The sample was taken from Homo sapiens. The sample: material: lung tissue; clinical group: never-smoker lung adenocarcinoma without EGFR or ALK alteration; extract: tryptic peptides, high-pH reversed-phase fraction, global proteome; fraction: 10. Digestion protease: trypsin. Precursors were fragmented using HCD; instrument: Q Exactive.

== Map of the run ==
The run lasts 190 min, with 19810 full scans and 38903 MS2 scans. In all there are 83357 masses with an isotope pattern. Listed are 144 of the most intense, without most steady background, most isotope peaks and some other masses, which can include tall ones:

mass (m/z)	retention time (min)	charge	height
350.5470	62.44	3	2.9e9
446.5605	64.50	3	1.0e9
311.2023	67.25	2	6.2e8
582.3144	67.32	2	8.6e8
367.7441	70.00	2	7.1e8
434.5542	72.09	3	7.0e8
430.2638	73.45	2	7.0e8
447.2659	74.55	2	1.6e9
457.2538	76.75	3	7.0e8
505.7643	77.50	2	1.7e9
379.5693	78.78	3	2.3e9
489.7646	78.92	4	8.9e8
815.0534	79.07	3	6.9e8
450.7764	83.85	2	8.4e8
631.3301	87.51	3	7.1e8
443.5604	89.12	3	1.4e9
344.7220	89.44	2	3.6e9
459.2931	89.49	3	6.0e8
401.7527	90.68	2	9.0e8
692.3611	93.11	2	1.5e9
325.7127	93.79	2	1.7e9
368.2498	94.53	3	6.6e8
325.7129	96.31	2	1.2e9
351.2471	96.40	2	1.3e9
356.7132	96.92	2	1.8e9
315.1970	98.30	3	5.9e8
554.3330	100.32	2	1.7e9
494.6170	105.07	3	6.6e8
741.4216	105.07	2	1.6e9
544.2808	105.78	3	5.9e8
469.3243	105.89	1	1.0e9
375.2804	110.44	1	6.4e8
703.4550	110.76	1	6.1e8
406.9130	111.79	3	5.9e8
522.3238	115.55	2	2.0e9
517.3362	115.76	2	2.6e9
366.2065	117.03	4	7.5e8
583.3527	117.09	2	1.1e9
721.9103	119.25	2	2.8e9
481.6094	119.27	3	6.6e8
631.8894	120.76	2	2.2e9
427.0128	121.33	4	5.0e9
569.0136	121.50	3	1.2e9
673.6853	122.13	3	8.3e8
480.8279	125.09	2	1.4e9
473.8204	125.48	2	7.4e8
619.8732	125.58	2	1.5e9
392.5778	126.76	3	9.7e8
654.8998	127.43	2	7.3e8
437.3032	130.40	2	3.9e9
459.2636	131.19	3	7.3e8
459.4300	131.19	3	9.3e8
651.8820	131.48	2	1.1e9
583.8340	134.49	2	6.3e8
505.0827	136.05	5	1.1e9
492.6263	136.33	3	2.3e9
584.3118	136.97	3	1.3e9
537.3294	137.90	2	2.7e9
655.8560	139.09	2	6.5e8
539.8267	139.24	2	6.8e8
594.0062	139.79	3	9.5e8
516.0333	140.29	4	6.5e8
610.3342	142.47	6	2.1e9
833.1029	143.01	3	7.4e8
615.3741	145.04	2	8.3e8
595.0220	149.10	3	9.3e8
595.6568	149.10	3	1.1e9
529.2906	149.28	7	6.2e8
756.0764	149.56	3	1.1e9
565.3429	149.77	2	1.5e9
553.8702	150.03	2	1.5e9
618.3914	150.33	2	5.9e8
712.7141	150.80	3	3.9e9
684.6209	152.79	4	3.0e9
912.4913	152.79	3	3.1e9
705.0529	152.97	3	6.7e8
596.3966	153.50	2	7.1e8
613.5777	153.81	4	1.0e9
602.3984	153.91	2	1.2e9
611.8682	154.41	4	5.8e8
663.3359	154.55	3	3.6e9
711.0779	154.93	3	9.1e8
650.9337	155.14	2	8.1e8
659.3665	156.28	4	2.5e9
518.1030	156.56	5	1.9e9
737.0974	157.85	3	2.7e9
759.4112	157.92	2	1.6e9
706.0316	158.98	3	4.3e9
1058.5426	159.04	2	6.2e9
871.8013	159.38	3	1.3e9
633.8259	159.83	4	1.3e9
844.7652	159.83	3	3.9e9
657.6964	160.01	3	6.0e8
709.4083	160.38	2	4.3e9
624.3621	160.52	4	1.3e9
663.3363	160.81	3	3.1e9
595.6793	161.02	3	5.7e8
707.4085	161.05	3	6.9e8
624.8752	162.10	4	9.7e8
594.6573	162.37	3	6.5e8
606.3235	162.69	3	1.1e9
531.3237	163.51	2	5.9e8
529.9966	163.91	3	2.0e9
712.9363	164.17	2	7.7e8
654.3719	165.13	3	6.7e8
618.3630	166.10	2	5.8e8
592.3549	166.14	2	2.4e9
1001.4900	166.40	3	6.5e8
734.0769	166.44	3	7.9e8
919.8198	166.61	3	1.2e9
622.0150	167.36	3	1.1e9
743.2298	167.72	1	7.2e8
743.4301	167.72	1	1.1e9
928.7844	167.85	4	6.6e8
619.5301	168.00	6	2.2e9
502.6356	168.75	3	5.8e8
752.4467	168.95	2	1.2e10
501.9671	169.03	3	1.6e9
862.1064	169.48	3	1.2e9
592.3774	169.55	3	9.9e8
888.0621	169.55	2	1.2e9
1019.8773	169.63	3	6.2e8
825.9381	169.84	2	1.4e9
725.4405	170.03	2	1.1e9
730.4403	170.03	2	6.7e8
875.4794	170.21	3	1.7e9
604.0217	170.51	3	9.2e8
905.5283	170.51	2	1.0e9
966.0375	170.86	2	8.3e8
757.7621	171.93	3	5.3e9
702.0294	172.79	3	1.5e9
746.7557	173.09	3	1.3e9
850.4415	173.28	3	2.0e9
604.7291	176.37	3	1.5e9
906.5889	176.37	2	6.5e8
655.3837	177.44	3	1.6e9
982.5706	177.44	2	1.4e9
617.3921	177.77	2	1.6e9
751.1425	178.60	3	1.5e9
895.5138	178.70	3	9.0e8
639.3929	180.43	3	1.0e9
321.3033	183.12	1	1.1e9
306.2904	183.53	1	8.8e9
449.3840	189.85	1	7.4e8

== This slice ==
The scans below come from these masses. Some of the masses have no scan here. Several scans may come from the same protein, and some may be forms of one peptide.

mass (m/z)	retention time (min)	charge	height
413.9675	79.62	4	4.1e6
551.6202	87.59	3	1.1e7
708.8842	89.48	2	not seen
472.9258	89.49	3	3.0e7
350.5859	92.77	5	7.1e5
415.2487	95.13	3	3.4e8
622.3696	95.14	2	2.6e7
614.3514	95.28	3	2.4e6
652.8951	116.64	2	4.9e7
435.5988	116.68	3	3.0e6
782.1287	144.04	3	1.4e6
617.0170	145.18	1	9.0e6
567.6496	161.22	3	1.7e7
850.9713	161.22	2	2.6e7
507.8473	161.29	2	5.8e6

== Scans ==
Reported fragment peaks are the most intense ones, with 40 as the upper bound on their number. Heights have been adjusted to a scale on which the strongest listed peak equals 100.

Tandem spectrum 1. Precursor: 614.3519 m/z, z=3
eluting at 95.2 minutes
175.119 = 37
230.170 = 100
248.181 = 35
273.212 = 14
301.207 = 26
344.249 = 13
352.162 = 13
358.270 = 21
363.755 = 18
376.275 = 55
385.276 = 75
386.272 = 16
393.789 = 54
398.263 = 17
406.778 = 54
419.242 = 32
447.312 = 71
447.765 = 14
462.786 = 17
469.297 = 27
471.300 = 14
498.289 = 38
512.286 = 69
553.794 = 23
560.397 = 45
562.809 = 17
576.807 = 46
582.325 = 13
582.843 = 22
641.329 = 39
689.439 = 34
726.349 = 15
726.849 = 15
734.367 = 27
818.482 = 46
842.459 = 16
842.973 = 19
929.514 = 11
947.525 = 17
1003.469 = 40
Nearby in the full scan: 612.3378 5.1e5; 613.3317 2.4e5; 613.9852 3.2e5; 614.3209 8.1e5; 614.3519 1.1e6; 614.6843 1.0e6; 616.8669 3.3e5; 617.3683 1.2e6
Putative peptide: [+229.1629]-RK[+229.1629]C[+47.9847]EEEIAK[+229.1629]
Confidence in the match: fairly high
Not ruled out: none close
Protein: Kinesin-1 heavy chain (KIF5B, P33176)
Peak labels: 376.275 is y1, 447.312 is y2, 560.397 is y3, 689.439 is y4, 818.482 is y5, 947.525 is y6, 386.272 is b1, 447.765 is b3(2+), 512.286 is b4(2+), 576.807 is b5(2+), 641.329 is b6(2+), 929.514 is y6-18, 363.755 is b2-17(2+), 230.170 is whole tag

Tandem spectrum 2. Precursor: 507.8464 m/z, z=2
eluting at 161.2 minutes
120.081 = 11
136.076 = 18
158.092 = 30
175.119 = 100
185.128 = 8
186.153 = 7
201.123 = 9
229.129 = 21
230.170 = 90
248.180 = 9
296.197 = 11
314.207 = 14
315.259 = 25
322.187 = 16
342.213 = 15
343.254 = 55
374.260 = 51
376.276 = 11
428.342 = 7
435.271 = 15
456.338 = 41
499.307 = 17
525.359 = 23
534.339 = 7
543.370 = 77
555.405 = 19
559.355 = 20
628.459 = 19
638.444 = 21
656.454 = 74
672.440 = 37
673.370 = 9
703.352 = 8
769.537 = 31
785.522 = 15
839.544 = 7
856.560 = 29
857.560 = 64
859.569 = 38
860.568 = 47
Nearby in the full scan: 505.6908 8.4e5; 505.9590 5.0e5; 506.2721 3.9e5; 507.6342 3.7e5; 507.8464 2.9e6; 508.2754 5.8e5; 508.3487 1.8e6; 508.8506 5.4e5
Putative peptide: [+229.1629]-LISLLAR
Confidence in the match: high
Not ruled out: none close
Protein: Nischarin (NISCH, Q9Y2I1)
Peak labels: 175.119 is y1, 559.355 is y5, 672.440 is y6, 343.254 is b1, 456.338 is b2, 543.370 is b3, 656.454 is b4, 769.537 is b5, 158.092 is y1-17, 229.129 is y2-17, 342.213 is y3-17, 525.359 is b3-18, 638.444 is b4-18, 315.259 is a1, 428.342 is a2, 628.459 is a4, 185.128 is internal-LA, 201.123 is internal-IS, 296.197 is internal-ISL-18, 314.207 is internal-ISL, 230.170 is whole tag

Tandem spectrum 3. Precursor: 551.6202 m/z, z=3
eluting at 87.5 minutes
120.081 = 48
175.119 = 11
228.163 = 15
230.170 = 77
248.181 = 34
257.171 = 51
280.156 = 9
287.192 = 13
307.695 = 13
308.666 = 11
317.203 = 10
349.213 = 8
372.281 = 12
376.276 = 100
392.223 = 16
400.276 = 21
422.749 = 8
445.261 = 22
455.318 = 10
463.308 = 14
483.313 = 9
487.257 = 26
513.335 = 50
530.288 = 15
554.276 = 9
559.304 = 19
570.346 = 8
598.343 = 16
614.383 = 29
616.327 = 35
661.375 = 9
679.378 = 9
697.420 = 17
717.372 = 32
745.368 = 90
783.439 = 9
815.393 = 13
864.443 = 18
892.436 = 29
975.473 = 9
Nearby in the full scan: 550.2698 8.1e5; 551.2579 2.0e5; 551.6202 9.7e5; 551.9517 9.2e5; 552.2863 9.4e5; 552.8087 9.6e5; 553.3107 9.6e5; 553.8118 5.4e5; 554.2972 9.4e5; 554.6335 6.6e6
Putative peptide: [+229.1629]-SQNGEFM[+15.9949]THK[+229.1629]
Confidence in the match: high
Not ruled out: none close
Protein: Caldesmon (CALD1, Q05682)
Peak labels: 376.276 is y1, 513.335 is y2, 257.171 is y2(2+), 614.383 is y3, 307.695 is y3(2+), 317.203 is b1, 445.261 is b2, 559.304 is b3, 616.327 is b4, 745.368 is b5, 892.436 is b6, 697.420 is y4-64, 975.473 is b7-64, 717.372 is a5, 864.443 is a6, 530.288 is precursor-64(3+), 120.081 is imm F, 230.170 is whole tag

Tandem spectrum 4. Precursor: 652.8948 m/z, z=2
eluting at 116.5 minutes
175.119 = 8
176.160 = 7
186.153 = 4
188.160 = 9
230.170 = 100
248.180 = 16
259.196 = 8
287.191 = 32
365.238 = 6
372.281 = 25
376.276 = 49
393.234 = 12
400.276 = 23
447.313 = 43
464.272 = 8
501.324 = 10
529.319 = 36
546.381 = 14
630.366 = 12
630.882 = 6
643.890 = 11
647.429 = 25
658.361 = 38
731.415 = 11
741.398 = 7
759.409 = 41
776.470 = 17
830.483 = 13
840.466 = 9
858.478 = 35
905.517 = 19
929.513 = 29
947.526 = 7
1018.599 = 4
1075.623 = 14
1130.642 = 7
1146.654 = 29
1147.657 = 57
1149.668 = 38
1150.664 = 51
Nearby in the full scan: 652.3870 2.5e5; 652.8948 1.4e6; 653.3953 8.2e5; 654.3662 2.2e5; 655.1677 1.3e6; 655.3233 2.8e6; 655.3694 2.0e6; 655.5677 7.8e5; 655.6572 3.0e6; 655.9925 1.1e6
Putative peptide: [+229.1629]-GLEETVAK[+229.1629]
Confidence in the match: high
Not ruled out: none close
Protein: Kinesin-1 heavy chain (KIF5B, P33176)
Peak labels: 376.276 is y1, 447.313 is y2, 546.381 is y3, 647.429 is y4, 776.470 is y5, 905.517 is y6, 1018.599 is y7, 287.191 is b1, 400.276 is b2, 529.319 is b3, 658.361 is b4, 759.409 is b5, 858.478 is b6, 929.513 is b7, 741.398 is b5-18, 840.466 is b6-18, 259.196 is a1, 372.281 is a2, 501.324 is a3, 630.366 is a4, 731.415 is a5, 830.483 is a6, 643.890 is precursor-18(2+), 230.170 is whole tag

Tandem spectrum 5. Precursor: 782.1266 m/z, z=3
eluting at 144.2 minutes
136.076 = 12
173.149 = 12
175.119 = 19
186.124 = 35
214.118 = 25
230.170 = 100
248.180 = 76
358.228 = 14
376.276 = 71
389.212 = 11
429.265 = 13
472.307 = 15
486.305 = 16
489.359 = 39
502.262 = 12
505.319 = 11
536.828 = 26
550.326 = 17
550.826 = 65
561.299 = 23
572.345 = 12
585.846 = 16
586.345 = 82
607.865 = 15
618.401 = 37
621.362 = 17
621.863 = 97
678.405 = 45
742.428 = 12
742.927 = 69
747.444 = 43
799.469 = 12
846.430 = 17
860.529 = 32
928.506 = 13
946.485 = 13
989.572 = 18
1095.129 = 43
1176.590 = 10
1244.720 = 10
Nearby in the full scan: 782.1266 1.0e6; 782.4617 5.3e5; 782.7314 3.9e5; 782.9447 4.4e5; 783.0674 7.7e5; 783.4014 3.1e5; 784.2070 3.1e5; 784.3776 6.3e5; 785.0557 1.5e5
Putative peptide: [+229.1629]-QK[+229.1629]QQEAALELEELK[+229.1629]
Confidence in the match: high
Not ruled out: none close
Protein: Caldesmon (CALD1, Q05682)
Peak labels: 376.276 is y1, 489.359 is y2, 618.401 is y3, 747.444 is y4, 860.529 is y5, 989.572 is y6, 1244.720 is y9, 358.228 is b1, 486.305 is b4(2+), 550.826 is b5(2+), 586.345 is b6(2+), 621.863 is b7(2+), 678.405 is b8(2+), 742.927 is b9(2+), 799.469 is b10(2+), 928.506 is b12(2+), 230.170 is whole tag

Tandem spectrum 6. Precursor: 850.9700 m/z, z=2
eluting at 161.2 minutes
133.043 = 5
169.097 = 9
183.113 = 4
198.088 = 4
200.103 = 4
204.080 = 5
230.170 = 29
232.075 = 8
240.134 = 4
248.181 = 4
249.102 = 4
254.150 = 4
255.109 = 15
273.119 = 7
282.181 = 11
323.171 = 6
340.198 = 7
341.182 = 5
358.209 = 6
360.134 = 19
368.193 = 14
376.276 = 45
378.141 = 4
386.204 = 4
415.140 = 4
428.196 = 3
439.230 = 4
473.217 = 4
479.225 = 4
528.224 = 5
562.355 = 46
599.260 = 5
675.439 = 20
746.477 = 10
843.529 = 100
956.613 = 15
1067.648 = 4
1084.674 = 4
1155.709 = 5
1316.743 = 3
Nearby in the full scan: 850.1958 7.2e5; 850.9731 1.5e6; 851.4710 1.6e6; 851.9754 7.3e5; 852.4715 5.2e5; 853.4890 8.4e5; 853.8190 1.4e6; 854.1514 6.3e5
Putative peptide: GGGTLC[+57.0215]AQLPALWK[+229.1629]
Confidence in the match: high
Not ruled out: none close
Protein: Deoxyribonuclease-2-alpha (DNASE2, O00115)
Peak labels: 376.276 is y1, 562.355 is y2, 675.439 is y3, 746.477 is y4, 843.529 is y5, 956.613 is y6, 1084.674 is y7, 1155.709 is y8, 273.119 is b4, 386.204 is b5, 1067.648 is y7-17, 255.109 is b4-18, 368.193 is b5-18, 528.224 is b6-18, 599.260 is b7-18, 358.209 is a5, 169.097 is internal-PA, 200.103 is internal-AQ, 204.080 is internal-C[+57.0215]A-28, 232.075 is internal-C[+57.0215]A, 282.181 is internal-LPA, 360.134 is internal-C[+57.0215]AQ, 473.217 is internal-LC[+57.0215]AQ, 133.043 is imm C(cam), 230.170 is whole tag

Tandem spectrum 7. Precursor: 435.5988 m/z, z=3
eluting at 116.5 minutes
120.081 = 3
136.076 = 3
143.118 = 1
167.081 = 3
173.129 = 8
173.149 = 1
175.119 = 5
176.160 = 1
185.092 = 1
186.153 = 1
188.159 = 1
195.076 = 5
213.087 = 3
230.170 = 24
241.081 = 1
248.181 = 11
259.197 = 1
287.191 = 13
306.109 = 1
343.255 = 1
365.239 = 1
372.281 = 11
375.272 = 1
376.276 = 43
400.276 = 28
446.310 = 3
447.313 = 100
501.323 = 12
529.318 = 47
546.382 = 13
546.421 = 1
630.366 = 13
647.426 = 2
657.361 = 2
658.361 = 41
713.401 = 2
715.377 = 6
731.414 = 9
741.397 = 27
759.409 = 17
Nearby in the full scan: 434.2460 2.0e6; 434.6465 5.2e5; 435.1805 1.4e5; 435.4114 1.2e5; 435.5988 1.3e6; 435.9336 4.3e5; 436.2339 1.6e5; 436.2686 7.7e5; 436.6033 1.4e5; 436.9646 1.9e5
The same neutral mass as scan 4, in a different charge state and at about the same time. Recurring here: scan 4's b2, b3, b4, b5, y1, y2, y3 and y4.
Putative peptide: [+229.1629]-GLEETVAK[+229.1629]
Confidence in the match: high
Not ruled out: none close
Protein: Kinesin-1 heavy chain (KIF5B, P33176)
Peak labels: 376.276 is y1, 447.313 is y2, 546.382 is y3, 647.426 is y4, 287.191 is b1, 400.276 is b2, 529.318 is b3, 658.361 is b4, 759.409 is b5, 741.397 is b5-18, 259.197 is a1, 372.281 is a2, 501.323 is a3, 630.366 is a4, 731.414 is a5, 230.170 is whole tag

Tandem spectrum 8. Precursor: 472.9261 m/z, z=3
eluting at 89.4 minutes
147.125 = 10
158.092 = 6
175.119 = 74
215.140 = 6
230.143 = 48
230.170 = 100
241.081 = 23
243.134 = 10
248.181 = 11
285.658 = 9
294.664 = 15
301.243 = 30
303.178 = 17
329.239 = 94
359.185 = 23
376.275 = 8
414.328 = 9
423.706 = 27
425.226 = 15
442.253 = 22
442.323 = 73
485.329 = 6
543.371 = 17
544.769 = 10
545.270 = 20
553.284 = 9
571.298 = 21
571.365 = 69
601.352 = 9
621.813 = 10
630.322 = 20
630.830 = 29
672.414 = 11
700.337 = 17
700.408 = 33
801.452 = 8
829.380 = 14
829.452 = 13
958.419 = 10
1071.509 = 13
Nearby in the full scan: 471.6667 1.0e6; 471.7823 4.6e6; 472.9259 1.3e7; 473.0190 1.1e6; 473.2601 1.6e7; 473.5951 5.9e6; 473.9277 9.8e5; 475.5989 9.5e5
Putative peptide: [+229.1629]-VLEEEEQRR
Confidence in the match: high
Not ruled out: none close
Protein: Caldesmon (CALD1, Q05682)
Peak labels: 175.119 is y1, 230.143 is y3(2+), 294.664 is y4(2+), 359.185 is y5(2+), 423.706 is y6(2+), 544.769 is y8(2+), 329.239 is b1, 442.323 is b2, 571.365 is b3, 700.408 is b4, 829.452 is b5, 158.092 is y1-17, 442.253 is y3-17, 571.298 is y4-17, 285.658 is y4-18(2+), 700.337 is y5-17, 829.380 is y6-17, 958.419 is y7-17, 1071.509 is y8-17, 301.243 is a1, 414.328 is a2, 543.371 is a3, 672.414 is a4, 801.452 is a5, 215.140 is internal-LE-28, 243.134 is internal-LE, 230.170 is whole tag

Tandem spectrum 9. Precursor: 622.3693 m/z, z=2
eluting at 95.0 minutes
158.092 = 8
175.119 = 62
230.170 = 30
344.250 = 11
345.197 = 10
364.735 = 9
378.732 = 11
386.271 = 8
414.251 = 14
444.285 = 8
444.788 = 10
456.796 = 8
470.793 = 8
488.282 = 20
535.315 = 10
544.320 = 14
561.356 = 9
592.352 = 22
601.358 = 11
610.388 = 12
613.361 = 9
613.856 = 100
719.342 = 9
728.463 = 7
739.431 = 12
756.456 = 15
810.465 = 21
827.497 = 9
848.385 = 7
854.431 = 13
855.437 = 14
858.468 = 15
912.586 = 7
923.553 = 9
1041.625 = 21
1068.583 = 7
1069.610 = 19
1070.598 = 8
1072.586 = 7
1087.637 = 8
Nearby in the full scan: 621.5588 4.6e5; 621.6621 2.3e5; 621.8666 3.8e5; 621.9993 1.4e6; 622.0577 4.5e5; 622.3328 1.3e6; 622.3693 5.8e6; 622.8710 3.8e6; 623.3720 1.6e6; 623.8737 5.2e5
Putative peptide: [+229.1629]-RLQEALER
Confidence in the match: fairly high
Not ruled out: none close
Protein: Caldesmon (CALD1, Q05682)
Peak labels: 175.119 is y1, 488.282 is y4, 858.468 is y7, 386.271 is b1, 756.456 is b4, 378.732 is b4(2+), 827.497 is b5, 414.251 is b5(2+), 470.793 is b6(2+), 1069.610 is b7, 535.315 is b7(2+), 158.092 is y1-17, 610.388 is b3-17, 739.431 is b4-17, 810.465 is b5-17, 923.553 is b6-17, 728.463 is a4, 1041.625 is a7, 613.361 is precursor-18(2+), 613.856 is precursor-17(2+), 230.170 is whole tag

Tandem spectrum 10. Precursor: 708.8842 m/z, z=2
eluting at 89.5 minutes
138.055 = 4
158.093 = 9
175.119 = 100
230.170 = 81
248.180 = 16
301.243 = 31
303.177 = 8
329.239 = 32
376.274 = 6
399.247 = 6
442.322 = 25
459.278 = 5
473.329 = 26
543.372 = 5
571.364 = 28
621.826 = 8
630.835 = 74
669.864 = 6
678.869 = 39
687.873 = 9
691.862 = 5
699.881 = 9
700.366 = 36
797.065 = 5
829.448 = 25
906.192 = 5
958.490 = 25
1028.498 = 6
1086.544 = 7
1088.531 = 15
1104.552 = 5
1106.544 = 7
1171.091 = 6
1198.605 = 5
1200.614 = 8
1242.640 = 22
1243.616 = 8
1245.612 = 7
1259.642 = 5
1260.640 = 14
Same neutral mass as scan 8, at another charge and at about the same time. Recurring here: scan 8's b1, b2, b3, b5 and y1.
Putative peptide: [+229.1629]-VLEEEEQRR
Confidence in the match: high
Not ruled out: none close
Protein: Caldesmon (CALD1, Q05682)
Peak labels: 175.119 is y1, 459.278 is y3, 1088.531 is y8, 329.239 is b1, 442.322 is b2, 571.364 is b3, 829.448 is b5, 958.490 is b6, 1086.544 is b7, 1242.640 is b8, 621.826 is b8(2+), 158.093 is y1-17, 301.243 is a1, 543.372 is a3, 699.881 is precursor-18(2+), 700.366 is precursor-17(2+), 230.170 is whole tag

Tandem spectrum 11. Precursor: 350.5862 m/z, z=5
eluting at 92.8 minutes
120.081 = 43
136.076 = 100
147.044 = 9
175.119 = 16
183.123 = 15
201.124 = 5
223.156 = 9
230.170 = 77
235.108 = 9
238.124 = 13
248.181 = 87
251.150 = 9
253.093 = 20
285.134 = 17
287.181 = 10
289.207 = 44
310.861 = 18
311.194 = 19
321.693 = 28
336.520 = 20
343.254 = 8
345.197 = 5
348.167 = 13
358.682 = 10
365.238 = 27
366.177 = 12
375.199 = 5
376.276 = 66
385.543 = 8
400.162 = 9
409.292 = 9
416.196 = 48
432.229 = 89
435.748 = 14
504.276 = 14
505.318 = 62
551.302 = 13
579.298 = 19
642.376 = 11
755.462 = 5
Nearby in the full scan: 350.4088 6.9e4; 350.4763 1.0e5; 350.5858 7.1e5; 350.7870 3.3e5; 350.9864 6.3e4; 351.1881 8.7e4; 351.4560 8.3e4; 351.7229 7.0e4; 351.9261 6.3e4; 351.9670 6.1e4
Putative peptide: [+229.1629]-YSDFHDLHEK[+229.1629]
Confidence in the match: high
Not ruled out: none close
Protein: Nischarin (NISCH, Q9Y2I1)
Peak labels: 376.276 is y1, 505.318 is y2, 642.376 is y3, 321.693 is y3(2+), 755.462 is y4, 435.748 is y5(2+), 504.276 is y6(2+), 336.520 is y6(3+), 385.543 is y7(3+), 365.238 is a1, 366.177 is internal-HDL, 400.162 is internal-DFH, 120.081 is imm F, 136.076 is imm Y, 230.170 is whole tag

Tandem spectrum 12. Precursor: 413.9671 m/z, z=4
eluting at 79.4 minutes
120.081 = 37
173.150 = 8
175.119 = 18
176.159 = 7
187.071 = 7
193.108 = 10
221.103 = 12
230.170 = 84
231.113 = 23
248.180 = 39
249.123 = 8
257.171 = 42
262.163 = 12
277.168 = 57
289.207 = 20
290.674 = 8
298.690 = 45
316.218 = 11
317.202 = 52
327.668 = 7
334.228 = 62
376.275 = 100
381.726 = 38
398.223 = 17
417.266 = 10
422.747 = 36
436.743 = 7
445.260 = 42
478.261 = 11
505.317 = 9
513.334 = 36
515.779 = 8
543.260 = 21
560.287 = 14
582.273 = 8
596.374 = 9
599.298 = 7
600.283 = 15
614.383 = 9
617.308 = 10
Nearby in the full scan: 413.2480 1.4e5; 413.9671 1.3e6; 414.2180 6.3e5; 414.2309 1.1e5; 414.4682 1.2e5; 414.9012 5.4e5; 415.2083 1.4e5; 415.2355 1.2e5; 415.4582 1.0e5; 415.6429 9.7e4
Same neutral mass as scan 3, at another charge, but 8 min earlier. Shared peaks include scan 3's b1, b2, y1, y2, y2(2+) and y3.
Putative peptide: [+229.1629]-SQNGEFM[+15.9949]THK[+229.1629]
Confidence in the match: high
Not ruled out: none close
Protein: Caldesmon (CALD1, Q05682)
Peak labels: 376.275 is y1, 513.334 is y2, 257.171 is y2(2+), 614.383 is y3, 317.202 is b1, 445.260 is b2, 596.374 is y3-18, 298.690 is y3-18(2+), 599.298 is b4-17, 289.207 is a1, 417.266 is a2, 187.071 is internal-GE, 120.081 is imm F, 230.170 is whole tag

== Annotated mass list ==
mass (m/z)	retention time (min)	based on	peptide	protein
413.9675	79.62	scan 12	[+229.1629]-SQNGEFM[+15.9949]THK[+229.1629]	CALD1
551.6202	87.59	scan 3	[+229.1629]-SQNGEFM[+15.9949]THK[+229.1629]	CALD1
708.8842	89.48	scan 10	[+229.1629]-VLEEEEQRR	CALD1
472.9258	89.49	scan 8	[+229.1629]-VLEEEEQRR	CALD1
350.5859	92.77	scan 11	[+229.1629]-YSDFHDLHEK[+229.1629]	NISCH
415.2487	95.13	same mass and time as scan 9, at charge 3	[+229.1629]-RLQEALER	CALD1
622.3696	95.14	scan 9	[+229.1629]-RLQEALER	CALD1
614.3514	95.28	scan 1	[+229.1629]-RK[+229.1629]C[+47.9847]EEEIAK[+229.1629]	KIF5B
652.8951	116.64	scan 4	[+229.1629]-GLEETVAK[+229.1629]	KIF5B
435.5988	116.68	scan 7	[+229.1629]-GLEETVAK[+229.1629]	KIF5B
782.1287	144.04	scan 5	[+229.1629]-QK[+229.1629]QQEAALELEELK[+229.1629]	CALD1
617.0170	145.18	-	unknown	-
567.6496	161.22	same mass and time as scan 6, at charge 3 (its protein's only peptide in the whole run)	GGGTLC[+57.0215]AQLPALWK[+229.1629]	DNASE2 (rests on one peptide)
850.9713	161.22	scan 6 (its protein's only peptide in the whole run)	GGGTLC[+57.0215]AQLPALWK[+229.1629]	DNASE2 (rests on one peptide)
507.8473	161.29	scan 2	[+229.1629]-LISLLAR	NISCH

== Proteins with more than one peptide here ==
- Scans 1, 4 and 7: 2 peptides of Kinesin-1 heavy chain (KIF5B, P33176). These scans cover residues 419-427 and 784-791 of its 963 residues.
- Scans 2 and 11: 2 peptides of Nischarin (NISCH, Q9Y2I1). These scans cover residues 50-59 and 1482-1488 of its 1504 residues.
- Scans 3, 5, 8, 9, 10 and 12: 4 peptides of Caldesmon (CALD1, Q05682). These scans cover residues 110-117, 493-502, 556-569 and 578-586 of its 793 residues.